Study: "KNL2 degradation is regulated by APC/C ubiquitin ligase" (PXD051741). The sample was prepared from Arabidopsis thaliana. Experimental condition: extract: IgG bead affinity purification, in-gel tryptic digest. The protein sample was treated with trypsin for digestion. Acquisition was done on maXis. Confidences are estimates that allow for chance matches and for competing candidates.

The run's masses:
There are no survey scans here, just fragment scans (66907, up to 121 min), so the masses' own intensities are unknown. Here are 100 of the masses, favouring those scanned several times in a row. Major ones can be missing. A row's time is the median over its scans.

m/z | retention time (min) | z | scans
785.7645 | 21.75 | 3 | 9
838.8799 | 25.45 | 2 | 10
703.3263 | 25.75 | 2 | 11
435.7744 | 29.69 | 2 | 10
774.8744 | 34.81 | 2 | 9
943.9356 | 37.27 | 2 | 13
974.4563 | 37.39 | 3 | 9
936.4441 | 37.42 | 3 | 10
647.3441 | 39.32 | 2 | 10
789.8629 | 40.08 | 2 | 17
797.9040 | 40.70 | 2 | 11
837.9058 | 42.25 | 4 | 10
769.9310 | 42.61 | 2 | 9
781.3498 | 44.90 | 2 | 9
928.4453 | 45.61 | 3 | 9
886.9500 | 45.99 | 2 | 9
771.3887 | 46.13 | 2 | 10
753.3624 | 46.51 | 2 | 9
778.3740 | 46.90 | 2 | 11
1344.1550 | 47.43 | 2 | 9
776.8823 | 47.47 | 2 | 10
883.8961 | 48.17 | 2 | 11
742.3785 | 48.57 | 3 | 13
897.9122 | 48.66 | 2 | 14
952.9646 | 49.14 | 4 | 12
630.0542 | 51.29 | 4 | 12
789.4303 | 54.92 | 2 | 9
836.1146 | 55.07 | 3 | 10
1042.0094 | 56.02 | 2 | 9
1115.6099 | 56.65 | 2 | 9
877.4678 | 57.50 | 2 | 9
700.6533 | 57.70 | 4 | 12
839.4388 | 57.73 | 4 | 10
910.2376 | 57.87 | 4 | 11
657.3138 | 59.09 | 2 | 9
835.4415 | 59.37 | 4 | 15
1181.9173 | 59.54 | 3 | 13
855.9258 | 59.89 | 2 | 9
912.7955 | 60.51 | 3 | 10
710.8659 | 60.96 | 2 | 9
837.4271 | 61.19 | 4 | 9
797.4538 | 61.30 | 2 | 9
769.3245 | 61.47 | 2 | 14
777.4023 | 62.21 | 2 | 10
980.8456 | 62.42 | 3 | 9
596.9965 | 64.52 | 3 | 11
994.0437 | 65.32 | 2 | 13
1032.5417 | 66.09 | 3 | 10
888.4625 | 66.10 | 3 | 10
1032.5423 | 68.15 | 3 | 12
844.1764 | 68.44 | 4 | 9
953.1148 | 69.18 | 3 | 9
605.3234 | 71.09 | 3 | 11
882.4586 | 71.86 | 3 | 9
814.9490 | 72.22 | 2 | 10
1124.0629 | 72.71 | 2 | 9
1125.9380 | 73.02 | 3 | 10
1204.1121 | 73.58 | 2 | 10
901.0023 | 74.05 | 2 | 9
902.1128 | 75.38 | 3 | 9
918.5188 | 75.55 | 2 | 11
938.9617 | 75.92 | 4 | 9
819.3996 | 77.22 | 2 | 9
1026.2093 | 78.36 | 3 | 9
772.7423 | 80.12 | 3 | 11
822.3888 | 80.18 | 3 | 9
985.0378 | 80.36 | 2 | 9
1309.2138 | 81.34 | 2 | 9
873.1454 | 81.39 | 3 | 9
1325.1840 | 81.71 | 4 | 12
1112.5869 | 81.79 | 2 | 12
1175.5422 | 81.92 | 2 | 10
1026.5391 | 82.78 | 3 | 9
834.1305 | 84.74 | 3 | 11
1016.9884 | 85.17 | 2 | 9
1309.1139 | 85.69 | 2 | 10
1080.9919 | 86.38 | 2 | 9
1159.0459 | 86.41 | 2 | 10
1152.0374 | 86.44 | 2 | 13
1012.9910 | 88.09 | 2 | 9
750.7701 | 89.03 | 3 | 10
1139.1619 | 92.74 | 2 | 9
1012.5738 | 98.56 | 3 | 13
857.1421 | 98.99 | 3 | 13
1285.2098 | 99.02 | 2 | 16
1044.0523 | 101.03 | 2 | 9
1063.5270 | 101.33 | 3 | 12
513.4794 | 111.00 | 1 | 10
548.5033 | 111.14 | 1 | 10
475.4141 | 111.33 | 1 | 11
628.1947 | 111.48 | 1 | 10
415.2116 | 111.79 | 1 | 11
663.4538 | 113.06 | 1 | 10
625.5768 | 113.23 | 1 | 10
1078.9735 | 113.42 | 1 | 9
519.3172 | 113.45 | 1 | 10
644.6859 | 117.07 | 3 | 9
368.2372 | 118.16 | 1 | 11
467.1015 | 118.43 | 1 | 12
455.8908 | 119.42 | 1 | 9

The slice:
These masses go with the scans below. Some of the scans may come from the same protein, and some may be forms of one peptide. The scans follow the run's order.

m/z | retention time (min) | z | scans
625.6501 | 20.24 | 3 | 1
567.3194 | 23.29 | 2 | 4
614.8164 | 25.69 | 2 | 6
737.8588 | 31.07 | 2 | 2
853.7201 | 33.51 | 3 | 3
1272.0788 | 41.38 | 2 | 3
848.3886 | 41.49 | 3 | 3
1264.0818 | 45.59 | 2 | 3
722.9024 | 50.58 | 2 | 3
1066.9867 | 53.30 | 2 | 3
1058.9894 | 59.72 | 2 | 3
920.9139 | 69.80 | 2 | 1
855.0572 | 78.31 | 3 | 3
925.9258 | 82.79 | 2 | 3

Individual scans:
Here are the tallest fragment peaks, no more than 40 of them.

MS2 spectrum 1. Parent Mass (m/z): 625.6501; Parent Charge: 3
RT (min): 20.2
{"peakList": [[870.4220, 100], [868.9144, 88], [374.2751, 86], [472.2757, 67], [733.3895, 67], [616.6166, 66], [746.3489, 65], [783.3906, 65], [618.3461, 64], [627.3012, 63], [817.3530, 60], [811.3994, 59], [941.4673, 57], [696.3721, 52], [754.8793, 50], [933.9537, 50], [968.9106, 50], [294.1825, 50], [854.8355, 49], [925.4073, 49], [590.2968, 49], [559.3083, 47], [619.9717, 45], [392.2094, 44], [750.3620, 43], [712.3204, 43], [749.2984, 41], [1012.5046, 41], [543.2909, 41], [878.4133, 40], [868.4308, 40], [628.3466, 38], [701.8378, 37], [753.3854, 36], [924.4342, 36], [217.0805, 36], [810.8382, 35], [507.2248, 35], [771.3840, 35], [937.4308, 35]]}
Matched peaks:
| m/z | ion |
|---|---|
| 472.28 | y4 |
| 559.31 | y5 +S |
| 696.37 | y6 +H |
| 783.39 | y7 +S |
| 392.21 | y7^2+ |
| 870.42 | y8 +S |
| 941.47 | y9 +A |
| 1012.50 | y10 +A |
| 733.39 | y15^2+ |
| 507.22 | b5 |
| 590.30 | b13^2+ |
| 924.43 | y9-17 |
| 746.35 | b8-18 |
| 619.97 | prec-17^3+ |
Peptide call: ANHSPVASVAASSHSPVEK
Match probability: 99%
Could also be: n/a

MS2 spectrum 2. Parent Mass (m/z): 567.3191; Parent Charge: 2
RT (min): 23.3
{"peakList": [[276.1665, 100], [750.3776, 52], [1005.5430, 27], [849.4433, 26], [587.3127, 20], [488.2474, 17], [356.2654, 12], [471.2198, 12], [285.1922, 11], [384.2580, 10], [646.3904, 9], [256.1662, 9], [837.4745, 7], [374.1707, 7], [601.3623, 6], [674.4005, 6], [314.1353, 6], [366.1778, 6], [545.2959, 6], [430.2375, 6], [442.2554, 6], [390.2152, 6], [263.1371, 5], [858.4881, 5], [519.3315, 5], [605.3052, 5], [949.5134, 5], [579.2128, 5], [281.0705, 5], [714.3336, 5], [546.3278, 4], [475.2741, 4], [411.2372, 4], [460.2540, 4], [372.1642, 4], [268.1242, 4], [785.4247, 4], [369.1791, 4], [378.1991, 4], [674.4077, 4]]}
Matched peaks:
| m/z | ion |
|---|---|
| 276.17 | y2 +TR |
| 488.25 | y4 +PD |
| 587.31 | y5 +V |
| 750.38 | y6 +Y |
| 849.44 | y7 +V |
| 1005.54 | y9 +GV |
| 285.19 | b3 +KGV |
| 384.26 | b4 +V |
| 646.39 | b6 +YV |
| 374.17 | y3-17 |
| 471.22 | y4-17 |
| 356.27 | a4 |
| 256.17 | internal-GVV |
| 263.14 | internal-VY |
| 314.14 | internal-PDT |
Peptide call: KGVVYVPDTR
Match probability: 99%
Could also be: n/a

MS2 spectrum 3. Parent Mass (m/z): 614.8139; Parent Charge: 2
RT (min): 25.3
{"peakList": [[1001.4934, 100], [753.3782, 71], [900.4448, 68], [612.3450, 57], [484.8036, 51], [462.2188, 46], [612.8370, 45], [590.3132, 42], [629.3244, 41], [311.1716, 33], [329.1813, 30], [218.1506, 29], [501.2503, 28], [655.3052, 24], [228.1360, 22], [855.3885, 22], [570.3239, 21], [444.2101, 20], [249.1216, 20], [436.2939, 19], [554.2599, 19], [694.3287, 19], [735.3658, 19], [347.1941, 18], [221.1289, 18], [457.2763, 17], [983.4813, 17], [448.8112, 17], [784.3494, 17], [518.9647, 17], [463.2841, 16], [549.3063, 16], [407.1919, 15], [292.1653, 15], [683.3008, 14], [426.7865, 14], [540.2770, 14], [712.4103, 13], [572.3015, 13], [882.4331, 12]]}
Matched peaks:
| m/z | ion |
|---|---|
| 218.15 | y2 +AK |
| 347.19 | y3 +E |
| 462.22 | y4 +D |
| 590.31 | y5 +K |
| 753.38 | y6 +Y |
| 900.44 | y7 +F |
| 1001.49 | y8 +T |
| 501.25 | y8^2+ |
| 228.14 | b2 +NL |
| 329.18 | b3 +T |
| 882.43 | b7 |
| 444.21 | y4-18 |
| 572.30 | y5-18 |
| 735.37 | y6-18 |
| 983.48 | y8-18 |
| 311.17 | b3-18 |
| 221.13 | internal-TF-28 |
| 249.12 | internal-TF |
| 292.17 | internal-YK |
| 407.19 | internal-YKD |
| 554.26 | internal-FYKD |
Peptide call: NLTFYKDEAK
Match probability: 99%
Could also be: n/a

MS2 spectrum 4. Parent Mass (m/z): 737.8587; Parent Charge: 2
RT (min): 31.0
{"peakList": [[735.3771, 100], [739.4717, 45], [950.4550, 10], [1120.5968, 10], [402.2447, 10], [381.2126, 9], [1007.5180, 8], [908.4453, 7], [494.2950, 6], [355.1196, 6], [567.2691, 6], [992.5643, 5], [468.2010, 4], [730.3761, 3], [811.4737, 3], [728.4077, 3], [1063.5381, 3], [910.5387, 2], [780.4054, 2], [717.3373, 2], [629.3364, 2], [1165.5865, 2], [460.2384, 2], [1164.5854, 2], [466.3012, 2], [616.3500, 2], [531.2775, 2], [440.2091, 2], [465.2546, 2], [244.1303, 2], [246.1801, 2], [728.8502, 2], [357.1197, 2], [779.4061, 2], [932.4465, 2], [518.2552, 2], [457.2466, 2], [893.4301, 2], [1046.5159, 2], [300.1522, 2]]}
Matched peaks:
| m/z | ion |
|---|---|
| 779.41 | y6 |
| 908.45 | y7 +E |
| 1007.52 | y8 +V |
| 1120.60 | y9 +L |
| 629.34 | y10^2+ +H |
| 355.12 | b3 +C[+57.0215]GH |
| 468.20 | b4 +L |
| 567.27 | b5 +V |
| 440.21 | a4 |
| 728.85 | prec-18^2+ |
Peptide call: C[+57.0215]GHLVEAEQYIR
Match probability: 90%
Could also be: n/a

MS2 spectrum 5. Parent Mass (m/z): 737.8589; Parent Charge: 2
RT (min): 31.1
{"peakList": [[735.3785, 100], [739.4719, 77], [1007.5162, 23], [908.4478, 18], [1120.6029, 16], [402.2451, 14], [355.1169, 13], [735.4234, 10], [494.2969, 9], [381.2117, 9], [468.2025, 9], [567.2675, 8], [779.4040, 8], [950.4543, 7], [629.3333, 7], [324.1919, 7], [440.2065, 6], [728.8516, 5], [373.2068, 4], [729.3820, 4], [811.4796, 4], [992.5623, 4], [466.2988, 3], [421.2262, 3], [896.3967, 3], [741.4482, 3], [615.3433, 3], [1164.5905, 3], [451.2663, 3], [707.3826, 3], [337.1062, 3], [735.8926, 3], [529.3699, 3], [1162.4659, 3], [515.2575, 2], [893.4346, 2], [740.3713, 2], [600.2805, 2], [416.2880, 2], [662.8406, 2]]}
The same precursor as scan 4 and at about the same time. The peaks in common include scan 4's b3, b4, b5, y6, y7, y8, y9 and y10^2+.
Matched peaks:
| m/z | ion |
|---|---|
| 451.27 | y3 +YIR |
| 779.40 | y6 +AEQ |
| 908.45 | y7 +E |
| 1007.52 | y8 +V |
| 1120.60 | y9 +L |
| 629.33 | y10^2+ +H |
| 355.12 | b3 +C[+57.0215]GH |
| 468.20 | b4 +L |
| 567.27 | b5 +V |
| 896.40 | b8 +EAE |
| 337.11 | b3-18 |
| 440.21 | a4 |
| 728.85 | prec-18^2+ |
Peptide call: C[+57.0215]GHLVEAEQYIR
Match probability: 99%
Could also be: n/a

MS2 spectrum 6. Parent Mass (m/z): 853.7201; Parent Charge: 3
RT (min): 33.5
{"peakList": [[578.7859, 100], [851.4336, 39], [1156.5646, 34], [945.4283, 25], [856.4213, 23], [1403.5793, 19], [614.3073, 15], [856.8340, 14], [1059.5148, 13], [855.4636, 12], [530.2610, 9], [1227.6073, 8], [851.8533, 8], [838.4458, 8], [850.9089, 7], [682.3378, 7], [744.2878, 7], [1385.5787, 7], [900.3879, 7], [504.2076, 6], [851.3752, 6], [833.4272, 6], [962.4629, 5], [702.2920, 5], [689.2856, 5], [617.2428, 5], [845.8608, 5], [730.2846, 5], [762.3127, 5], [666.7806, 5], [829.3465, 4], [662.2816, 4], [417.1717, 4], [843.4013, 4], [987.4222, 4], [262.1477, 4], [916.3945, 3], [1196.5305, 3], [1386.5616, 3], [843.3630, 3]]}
Matched peaks:
| m/z | ion |
|---|---|
| 962.46 | y8 |
| 1059.51 | y9 +P |
| 530.26 | y9^2+ |
| 1156.56 | y10 +P |
| 578.79 | y10^2+ |
| 1227.61 | y11 +A |
| 614.31 | y11^2+ |
| 417.17 | b4 |
| 504.21 | b5 +S |
| 843.36 | b8 +PNQ |
| 1403.58 | b13 |
| 662.28 | y5-17 |
| 945.43 | y8-17 |
| 1385.58 | b13-18 |
| 1386.56 | b13-17 |
| 730.28 | internal-PNQM[+15.9949]NE |
Peptide call: SSNQSPNQM[+15.9949]NEVAPPPSVEEVM[+15.9949]R
Match probability: 90%
Could also be: n/a

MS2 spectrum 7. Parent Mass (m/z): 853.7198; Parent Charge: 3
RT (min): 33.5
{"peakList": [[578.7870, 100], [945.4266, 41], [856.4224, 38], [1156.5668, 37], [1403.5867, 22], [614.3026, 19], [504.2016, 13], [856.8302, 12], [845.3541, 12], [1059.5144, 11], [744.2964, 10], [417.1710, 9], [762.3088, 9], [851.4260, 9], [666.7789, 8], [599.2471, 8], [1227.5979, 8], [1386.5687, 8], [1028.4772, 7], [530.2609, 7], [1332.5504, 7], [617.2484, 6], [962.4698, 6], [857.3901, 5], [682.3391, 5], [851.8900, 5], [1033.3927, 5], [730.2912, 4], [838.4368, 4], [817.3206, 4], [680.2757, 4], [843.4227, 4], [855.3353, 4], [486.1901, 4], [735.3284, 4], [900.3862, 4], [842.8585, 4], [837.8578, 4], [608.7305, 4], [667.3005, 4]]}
The same precursor as scan 6 and at about the same time. Shared peaks include that scan's b13, y8, y9, y9^2+, y10, y10^2+, y11 and y11^2+.
Matched peaks:
| m/z | ion |
|---|---|
| 962.47 | y8 |
| 1059.51 | y9 +P |
| 530.26 | y9^2+ |
| 1156.57 | y10 +P |
| 578.79 | y10^2+ |
| 1227.60 | y11 +A |
| 614.30 | y11^2+ |
| 1028.48 | y18^2+ |
| 417.17 | b4 |
| 504.20 | b5 +S |
| 1332.55 | b12 |
| 1403.59 | b13 +A |
| 945.43 | y8-17 |
| 486.19 | b5-18 |
| 1386.57 | b13-17 |
Peptide call: SSNQSPNQM[+15.9949]NEVAPPPSVEEVM[+15.9949]R
Match probability: 90%
Could also be: n/a

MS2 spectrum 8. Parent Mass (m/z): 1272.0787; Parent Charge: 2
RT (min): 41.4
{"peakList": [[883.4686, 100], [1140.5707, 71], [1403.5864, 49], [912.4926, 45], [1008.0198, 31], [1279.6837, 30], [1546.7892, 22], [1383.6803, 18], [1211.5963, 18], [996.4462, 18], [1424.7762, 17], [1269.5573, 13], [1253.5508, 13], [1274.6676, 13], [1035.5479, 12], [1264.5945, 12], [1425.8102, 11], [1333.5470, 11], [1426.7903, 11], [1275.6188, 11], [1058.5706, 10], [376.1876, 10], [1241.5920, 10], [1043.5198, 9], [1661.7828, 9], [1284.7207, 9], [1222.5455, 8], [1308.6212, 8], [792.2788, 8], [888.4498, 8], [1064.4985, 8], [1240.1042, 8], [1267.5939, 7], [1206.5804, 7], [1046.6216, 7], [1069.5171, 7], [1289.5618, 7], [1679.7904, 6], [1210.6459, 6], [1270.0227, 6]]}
Compared with scan 7, the neutral mass is about 15.99 Da lighter. Shared peaks include that scan's b13. Moved by the same mass: scan 7's y9 to 1043.52, y10 to 1140.57, y11 to 1211.60.
Matched peaks:
| m/z | ion |
|---|---|
| 1043.52 | y9 |
| 1140.57 | y10 +P |
| 1211.60 | y11 +A |
| 1403.59 | b13 |
Peptide call: SSNQSPNQM[+15.9949]NEVAPPPSVEEVMR
Match probability: 60%
Could also be: n/a

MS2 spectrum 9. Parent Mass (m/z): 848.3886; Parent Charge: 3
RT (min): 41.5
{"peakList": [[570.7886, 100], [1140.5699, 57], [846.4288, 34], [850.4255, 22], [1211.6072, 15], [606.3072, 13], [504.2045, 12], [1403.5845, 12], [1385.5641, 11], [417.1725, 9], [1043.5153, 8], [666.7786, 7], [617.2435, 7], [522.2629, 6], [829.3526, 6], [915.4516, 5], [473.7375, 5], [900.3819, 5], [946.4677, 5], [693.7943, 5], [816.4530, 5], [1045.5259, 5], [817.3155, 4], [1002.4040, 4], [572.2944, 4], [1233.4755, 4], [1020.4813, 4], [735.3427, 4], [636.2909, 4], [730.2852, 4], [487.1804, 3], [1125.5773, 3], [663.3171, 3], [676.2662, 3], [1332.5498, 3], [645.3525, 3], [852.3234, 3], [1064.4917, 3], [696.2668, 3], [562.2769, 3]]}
Relative to scan 7, this peptide measures about 15.99 Da lighter. The peaks in common include scan 7's b4, b5, b12 and b13. Moved by the same mass, divided by the ion's charge: that scan's y8 to 946.47, y9 to 1043.52, y9^2+ to 522.26, y10 to 1140.57, y10^2+ to 570.79.
Matched peaks:
| m/z | ion |
|---|---|
| 663.32 | y5 |
| 946.47 | y8 +PSV |
| 473.74 | y8^2+ |
| 1043.52 | y9 +P |
| 522.26 | y9^2+ |
| 1140.57 | y10 +P |
| 570.79 | y10^2+ |
| 1211.61 | y11 +A |
| 606.31 | y11^2+ |
| 1020.48 | y18^2+ |
| 417.17 | b4 |
| 504.20 | b5 +S |
| 1233.48 | b11 |
| 1332.55 | b12 +V |
| 1403.58 | b13 +A |
| 562.28 | y10-17^2+ |
| 487.18 | b5-17 |
| 1385.56 | b13-18 |
| 730.29 | internal-PNQM[+15.9949]NE |
Peptide call: SSNQSPNQM[+15.9949]NEVAPPPSVEEVMR
Match probability: 90%
Could also be: n/a

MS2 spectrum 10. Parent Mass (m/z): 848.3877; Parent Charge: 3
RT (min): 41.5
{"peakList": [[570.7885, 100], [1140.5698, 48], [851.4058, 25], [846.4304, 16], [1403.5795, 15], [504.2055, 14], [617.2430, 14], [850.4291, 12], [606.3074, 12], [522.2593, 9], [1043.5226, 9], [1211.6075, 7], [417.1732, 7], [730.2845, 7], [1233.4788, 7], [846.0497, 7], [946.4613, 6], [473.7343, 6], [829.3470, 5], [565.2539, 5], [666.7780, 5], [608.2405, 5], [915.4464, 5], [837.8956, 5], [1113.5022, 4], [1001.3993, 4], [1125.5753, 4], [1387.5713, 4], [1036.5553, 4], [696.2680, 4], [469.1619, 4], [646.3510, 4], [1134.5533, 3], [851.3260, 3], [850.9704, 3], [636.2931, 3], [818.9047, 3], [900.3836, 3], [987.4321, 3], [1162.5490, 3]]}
The same precursor as scan 9 and at about the same time. Shared peaks include that scan's y8, y8^2+, y9, y9^2+, y10, y10^2+, y11 and y11^2+.
Matched peaks:
| m/z | ion |
|---|---|
| 946.46 | y8 |
| 473.73 | y8^2+ |
| 1043.52 | y9 +P |
| 522.26 | y9^2+ |
| 1140.57 | y10 +P |
| 570.79 | y10^2+ |
| 1211.61 | y11 +A |
| 606.31 | y11^2+ |
| 417.17 | b4 |
| 504.21 | b5 +S |
| 1233.48 | b11 |
| 1403.58 | b13 +VA |
| 730.28 | internal-PNQM[+15.9949]NE |
Peptide call: SSNQSPNQM[+15.9949]NEVAPPPSVEEVMR
Match probability: 90%
Could also be: n/a

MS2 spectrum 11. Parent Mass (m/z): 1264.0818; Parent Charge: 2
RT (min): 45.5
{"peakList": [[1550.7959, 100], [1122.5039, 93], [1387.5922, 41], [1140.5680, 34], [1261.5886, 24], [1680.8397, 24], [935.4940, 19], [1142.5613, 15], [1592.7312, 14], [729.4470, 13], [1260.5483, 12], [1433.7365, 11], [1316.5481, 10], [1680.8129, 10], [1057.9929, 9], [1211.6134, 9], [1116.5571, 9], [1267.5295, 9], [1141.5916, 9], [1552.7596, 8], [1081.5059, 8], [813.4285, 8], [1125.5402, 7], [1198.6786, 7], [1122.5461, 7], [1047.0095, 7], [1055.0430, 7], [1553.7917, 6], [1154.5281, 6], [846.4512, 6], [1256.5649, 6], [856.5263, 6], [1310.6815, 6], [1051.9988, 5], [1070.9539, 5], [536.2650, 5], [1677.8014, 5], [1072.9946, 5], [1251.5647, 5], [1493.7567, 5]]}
Relative to scan 10, this peptide measures about 15.99 Da lighter. Recurring here: scan 10's y10 and y11. Moved by the same mass: scan 10's b13 to 1387.59.
Matched peaks:
| m/z | ion |
|---|---|
| 1140.57 | y10 |
| 1211.61 | y11 +A |
| 1310.68 | y12 +V |
| 1553.79 | y14 +NE |
| 1316.55 | b12 |
| 1387.59 | b13 +A |
| 1122.55 | y10-18 |
| 1047.01 | y19-18^2+ |
Peptide call: SSNQSPNQMNEVAPPPSVEEVMR
Match probability: 60%
Could also be: n/a

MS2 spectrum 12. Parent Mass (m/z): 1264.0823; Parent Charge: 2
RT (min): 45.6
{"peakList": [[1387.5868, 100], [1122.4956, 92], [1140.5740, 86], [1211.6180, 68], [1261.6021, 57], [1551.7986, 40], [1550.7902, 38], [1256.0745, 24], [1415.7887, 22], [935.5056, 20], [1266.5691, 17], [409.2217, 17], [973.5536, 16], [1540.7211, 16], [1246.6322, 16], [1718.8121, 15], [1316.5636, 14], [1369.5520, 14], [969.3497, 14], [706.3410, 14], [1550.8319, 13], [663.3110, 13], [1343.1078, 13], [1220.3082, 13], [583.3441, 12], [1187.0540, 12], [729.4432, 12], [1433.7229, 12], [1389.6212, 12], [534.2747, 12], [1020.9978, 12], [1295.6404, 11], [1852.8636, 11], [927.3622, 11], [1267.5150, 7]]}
Relative to scan 10, this peptide measures about 15.99 Da lighter. Recurring here: that scan's y10 and y11. Moved by the same mass: that scan's b13 to 1387.59.
Matched peaks:
| m/z | ion |
|---|---|
| 534.27 | y4 |
| 663.31 | y5 +E |
| 1140.57 | y10 |
| 1211.62 | y11 +A |
| 1316.56 | b12 |
| 1387.59 | b13 +A |
Peptide call: SSNQSPNQMNEVAPPPSVEEVMR
Match probability: 60%
Could also be: n/a

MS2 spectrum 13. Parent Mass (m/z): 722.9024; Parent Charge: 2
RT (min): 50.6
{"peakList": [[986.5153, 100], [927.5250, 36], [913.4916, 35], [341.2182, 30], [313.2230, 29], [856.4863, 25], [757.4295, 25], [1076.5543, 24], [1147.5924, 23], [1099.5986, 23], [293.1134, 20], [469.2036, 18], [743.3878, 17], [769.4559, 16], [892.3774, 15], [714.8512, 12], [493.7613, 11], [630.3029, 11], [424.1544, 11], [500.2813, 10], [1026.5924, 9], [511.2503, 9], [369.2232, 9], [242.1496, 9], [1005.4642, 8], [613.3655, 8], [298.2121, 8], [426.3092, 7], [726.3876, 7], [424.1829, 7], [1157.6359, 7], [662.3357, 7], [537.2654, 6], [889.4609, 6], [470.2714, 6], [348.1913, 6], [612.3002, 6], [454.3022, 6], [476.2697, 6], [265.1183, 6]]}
Matched peaks:
| m/z | ion |
|---|---|
| 369.22 | y3 +PPR |
| 470.27 | y4 +T |
| 630.30 | y5 +C[+57.0215] |
| 743.39 | y6 +I |
| 913.49 | y8 +GI |
| 1076.55 | y9 +Y |
| 1147.59 | y10 +A |
| 298.21 | b3 +LAI |
| 348.19 | internal-IAY |
Peptide call: LAIAYGIIC[+57.0215]TPPR
Match probability: 99%
Could also be: n/a

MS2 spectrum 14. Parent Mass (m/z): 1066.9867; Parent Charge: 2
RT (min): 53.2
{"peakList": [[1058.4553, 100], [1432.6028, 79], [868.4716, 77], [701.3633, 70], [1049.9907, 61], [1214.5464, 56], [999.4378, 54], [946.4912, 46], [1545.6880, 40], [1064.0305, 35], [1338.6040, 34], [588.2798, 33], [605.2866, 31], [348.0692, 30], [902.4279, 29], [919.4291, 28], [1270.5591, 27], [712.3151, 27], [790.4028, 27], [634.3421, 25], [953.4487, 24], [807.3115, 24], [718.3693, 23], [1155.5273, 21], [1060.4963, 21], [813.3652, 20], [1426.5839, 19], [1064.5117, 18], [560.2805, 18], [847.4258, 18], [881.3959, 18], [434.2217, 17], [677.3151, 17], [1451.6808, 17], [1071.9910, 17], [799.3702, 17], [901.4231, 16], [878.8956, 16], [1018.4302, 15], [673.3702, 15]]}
Matched peaks:
| m/z | ion |
|---|---|
| 434.22 | y4 |
| 634.34 | y6 +SI |
| 881.40 | y8 +C[+57.0215]S |
| 1214.55 | y11 +FGE |
| 1432.60 | y13 +SM |
| 1545.69 | y14 +I |
| 588.28 | b5 |
| 701.36 | b6 +I |
| 919.43 | b8 +SM |
| 901.42 | b8-18 |
| 902.43 | b8-17 |
| 560.28 | a5 |
| 673.37 | a6 |
| 1058.46 | prec-17^2+ |
Peptide call: LNNM[+15.9949]VISMFGEC[+57.0215]SSITDAK
Match probability: 90%
Could also be: n/a

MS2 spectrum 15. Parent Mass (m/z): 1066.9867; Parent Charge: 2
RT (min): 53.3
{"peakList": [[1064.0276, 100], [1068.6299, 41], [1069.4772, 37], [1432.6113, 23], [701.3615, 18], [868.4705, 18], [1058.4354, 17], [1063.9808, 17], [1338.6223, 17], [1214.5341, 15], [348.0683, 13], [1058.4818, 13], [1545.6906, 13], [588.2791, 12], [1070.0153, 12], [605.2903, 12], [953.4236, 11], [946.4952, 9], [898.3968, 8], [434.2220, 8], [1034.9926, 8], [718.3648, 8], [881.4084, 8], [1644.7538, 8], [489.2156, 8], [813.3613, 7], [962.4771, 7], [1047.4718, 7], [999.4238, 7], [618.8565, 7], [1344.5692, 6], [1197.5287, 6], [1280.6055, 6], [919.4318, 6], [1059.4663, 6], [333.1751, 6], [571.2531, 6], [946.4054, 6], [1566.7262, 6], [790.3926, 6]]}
Same precursor as scan 14 and at about the same time. Recurring here: that scan's b5, b6, b8, y4, y8, y11, y13 and y14.
Matched peaks:
| m/z | ion |
|---|---|
| 333.18 | y3 +DAK |
| 434.22 | y4 +T |
| 881.41 | y8 |
| 1214.53 | y11 +FGE |
| 1432.61 | y13 +SM |
| 1545.69 | y14 +I |
| 1644.75 | y15 +V |
| 953.42 | y17^2+ +NM[+15.9949] |
| 489.22 | b4 |
| 588.28 | b5 +V |
| 701.36 | b6 +I |
| 919.43 | b8 +SM |
| 571.25 | b5-17 |
| 1058.48 | prec-17^2+ |
Peptide call: LNNM[+15.9949]VISMFGEC[+57.0215]SSITDAK
Match probability: 90%
Could also be: n/a

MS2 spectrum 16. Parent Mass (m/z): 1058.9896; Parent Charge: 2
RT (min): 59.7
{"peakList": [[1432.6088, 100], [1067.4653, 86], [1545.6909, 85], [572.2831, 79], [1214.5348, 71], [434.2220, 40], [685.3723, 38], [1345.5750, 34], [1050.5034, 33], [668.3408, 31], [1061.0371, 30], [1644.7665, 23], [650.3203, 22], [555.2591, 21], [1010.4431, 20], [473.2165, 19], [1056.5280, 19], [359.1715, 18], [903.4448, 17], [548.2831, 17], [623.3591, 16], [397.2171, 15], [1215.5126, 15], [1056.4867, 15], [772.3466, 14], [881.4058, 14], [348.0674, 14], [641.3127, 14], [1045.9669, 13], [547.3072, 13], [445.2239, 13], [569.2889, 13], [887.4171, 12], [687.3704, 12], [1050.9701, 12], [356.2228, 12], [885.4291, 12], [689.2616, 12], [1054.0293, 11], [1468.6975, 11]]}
Against scan 14, the neutral mass is about 15.99 Da lighter. Recurring here: scan 14's y4, y8, y11, y13 and y14. Shifted by that mass: that scan's b5 to 572.28, b6 to 685.37, b8 to 903.44.
Matched peaks:
| m/z | ion |
|---|---|
| 434.22 | y4 |
| 547.31 | y5 +I |
| 881.41 | y8 +C[+57.0215]SS |
| 1010.44 | y9 +E |
| 1067.47 | y10 +G |
| 1214.53 | y11 +F |
| 1345.58 | y12 +M |
| 1432.61 | y13 +S |
| 1545.69 | y14 +I |
| 1644.77 | y15 +V |
| 473.22 | b4 |
| 572.28 | b5 +V |
| 685.37 | b6 +I |
| 903.44 | b8 +SM |
| 1050.50 | b9 +F |
| 555.26 | b5-17 |
| 668.34 | b6-17 |
| 885.43 | b8-18 |
| 445.22 | a4 |
Peptide call: LNNMVISMFGEC[+57.0215]SSITDAK
Match probability: 99%
Could also be: n/a

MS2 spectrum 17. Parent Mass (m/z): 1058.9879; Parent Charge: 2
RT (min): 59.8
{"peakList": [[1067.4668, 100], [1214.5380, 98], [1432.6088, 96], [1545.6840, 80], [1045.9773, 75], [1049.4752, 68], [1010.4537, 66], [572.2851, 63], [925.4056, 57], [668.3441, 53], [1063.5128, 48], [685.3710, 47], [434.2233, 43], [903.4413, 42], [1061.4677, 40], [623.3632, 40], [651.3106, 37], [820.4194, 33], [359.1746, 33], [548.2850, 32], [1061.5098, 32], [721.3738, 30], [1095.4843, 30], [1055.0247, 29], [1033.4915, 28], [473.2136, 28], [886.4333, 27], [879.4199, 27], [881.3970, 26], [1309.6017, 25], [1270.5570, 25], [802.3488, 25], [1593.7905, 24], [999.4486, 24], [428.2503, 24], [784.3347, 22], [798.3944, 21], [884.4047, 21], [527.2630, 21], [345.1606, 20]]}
The same precursor as scan 16 and at about the same time. The peaks in common include scan 16's b8, y4, y8, y9, y10, y11, y13 and y14.
Matched peaks:
| m/z | ion |
|---|---|
| 434.22 | y4 |
| 721.37 | y7 +SSI |
| 881.40 | y8 +C[+57.0215] |
| 1010.45 | y9 +E |
| 1067.47 | y10 +G |
| 1214.54 | y11 +F |
| 1432.61 | y13 +SM |
| 1545.68 | y14 +I |
| 473.21 | b4 |
| 572.29 | b5 +V |
| 685.37 | b6 +I |
| 903.44 | b8 +SM |
| 668.34 | b6-17 |
| 1033.49 | b9-17 |
| 345.16 | internal-NMV |
Peptide call: LNNMVISMFGEC[+57.0215]SSITDAK
Match probability: 99%
Could also be: n/a

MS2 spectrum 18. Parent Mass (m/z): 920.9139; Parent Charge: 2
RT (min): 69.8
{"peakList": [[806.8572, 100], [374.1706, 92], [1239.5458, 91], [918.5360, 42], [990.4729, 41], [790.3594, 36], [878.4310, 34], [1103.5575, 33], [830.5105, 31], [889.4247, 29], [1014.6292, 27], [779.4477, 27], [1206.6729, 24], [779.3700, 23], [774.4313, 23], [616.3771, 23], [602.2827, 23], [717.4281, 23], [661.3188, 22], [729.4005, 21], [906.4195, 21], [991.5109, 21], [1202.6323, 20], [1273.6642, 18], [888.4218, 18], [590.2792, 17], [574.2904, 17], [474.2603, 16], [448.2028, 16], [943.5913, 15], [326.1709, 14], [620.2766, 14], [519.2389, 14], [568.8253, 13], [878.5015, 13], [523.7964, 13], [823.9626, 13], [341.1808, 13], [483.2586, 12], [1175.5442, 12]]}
Matched peaks:
| m/z | ion |
|---|---|
| 1239.55 | y10 |
| 620.28 | y10^2+ |
| 806.86 | y13^2+ +PFE |
| 326.17 | b3 +DLP |
| 602.28 | b5 +FE |
| 1175.54 | y10-64 |
| 574.29 | a5 |
| 374.17 | internal-PFE |
Peptide call: DLPFEPTADFWEAM[+15.9949]R
Match probability: 60%
Could also be: n/a

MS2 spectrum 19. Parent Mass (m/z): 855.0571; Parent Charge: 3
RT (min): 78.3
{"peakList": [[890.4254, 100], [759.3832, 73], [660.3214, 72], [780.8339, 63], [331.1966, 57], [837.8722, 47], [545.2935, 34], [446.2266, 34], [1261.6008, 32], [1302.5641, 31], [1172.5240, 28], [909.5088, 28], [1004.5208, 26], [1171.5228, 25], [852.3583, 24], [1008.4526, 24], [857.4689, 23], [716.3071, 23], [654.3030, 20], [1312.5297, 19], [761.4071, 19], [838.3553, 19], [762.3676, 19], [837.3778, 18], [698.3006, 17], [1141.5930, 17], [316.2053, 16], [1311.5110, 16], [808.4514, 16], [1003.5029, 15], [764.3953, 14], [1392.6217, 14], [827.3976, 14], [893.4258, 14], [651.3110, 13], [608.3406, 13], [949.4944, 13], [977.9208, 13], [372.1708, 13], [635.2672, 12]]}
Matched peaks:
| m/z | ion |
|---|---|
| 331.20 | y3 +PSK |
| 446.23 | y4 +D |
| 545.29 | y5 +V |
| 660.32 | y6 +D |
| 759.38 | y7 +V |
| 890.43 | y8 +M |
| 1003.50 | y9 +L |
| 1261.60 | y11 +EE |
| 1392.62 | y12 +M |
| 651.31 | b6 |
| 764.40 | b7 +L |
| 893.43 | b8 +E |
| 1008.45 | b9 +D |
| 1171.52 | b10 +Y |
| 1302.56 | b11 +M |
| 716.31 | b12^2+ +E |
| 780.83 | b13^2+ +E |
| 837.38 | b14^2+ +L |
| 1172.52 | b10 13C |
Peptide call: LHGDIDLEDYMEELMVDVDPSK
Match probability: 99%
Could also be: n/a

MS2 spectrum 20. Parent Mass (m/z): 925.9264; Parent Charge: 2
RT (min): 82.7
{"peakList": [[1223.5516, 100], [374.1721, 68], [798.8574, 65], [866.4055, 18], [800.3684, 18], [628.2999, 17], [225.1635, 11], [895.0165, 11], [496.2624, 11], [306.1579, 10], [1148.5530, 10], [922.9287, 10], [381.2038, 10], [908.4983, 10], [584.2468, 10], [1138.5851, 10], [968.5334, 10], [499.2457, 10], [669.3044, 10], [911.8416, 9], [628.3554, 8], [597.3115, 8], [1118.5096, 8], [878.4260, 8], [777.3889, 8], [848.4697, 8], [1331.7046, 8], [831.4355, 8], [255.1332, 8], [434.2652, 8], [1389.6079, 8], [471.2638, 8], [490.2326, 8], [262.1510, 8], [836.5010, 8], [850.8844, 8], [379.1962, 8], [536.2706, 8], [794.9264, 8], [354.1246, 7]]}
Matched peaks: no ion series assigned
Peptide call: unknown

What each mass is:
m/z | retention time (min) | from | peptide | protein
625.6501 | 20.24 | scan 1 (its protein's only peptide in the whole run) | ANHSPVASVAASSHSPVEK | NPY1 (rests on one peptide)
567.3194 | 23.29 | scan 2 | KGVVYVPDTR | PCMP-H66
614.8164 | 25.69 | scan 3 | NLTFYKDEAK | PCMP-H66
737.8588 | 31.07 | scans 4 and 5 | C[+57.0215]GHLVEAEQYIR | PCMP-H66
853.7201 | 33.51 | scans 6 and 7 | SSNQSPNQM[+15.9949]NEVAPPPSVEEVM[+15.9949]R | PCMP-H66
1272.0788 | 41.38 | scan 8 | SSNQSPNQM[+15.9949]NEVAPPPSVEEVMR (uncertain) | PCMP-H66, if the peptide is right
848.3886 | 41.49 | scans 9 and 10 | SSNQSPNQM[+15.9949]NEVAPPPSVEEVMR | PCMP-H66
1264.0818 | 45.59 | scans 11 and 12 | SSNQSPNQMNEVAPPPSVEEVMR (uncertain) | PCMP-H66, if the peptide is right
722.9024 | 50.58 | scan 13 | LAIAYGIIC[+57.0215]TPPR | PCMP-H66
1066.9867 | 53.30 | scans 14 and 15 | LNNM[+15.9949]VISMFGEC[+57.0215]SSITDAK | PCMP-H66
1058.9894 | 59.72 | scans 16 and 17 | LNNMVISMFGEC[+57.0215]SSITDAK | PCMP-H66
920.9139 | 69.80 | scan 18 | DLPFEPTADFWEAM[+15.9949]R (uncertain) | PCMP-H66, if the peptide is right
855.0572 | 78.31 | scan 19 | LHGDIDLEDYMEELMVDVDPSK | PCMP-H66
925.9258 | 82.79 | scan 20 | unknown | -

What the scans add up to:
- Scans 2, 3, 4, 5, 6, 7, 9, 10, 13, 14, 15, 16, 17 and 19: 7 peptides of Pentatricopeptide repeat-containing protein At2g15690, mitochondrial (PCMP-H66, Q9ZQE5). These scans cover residues 192-214, 273-291, 386-397, 417-438, 469-478, 484-493 and 515-527 of its 579 residues. Scans 8, 11, 12 and 18 may belong here too.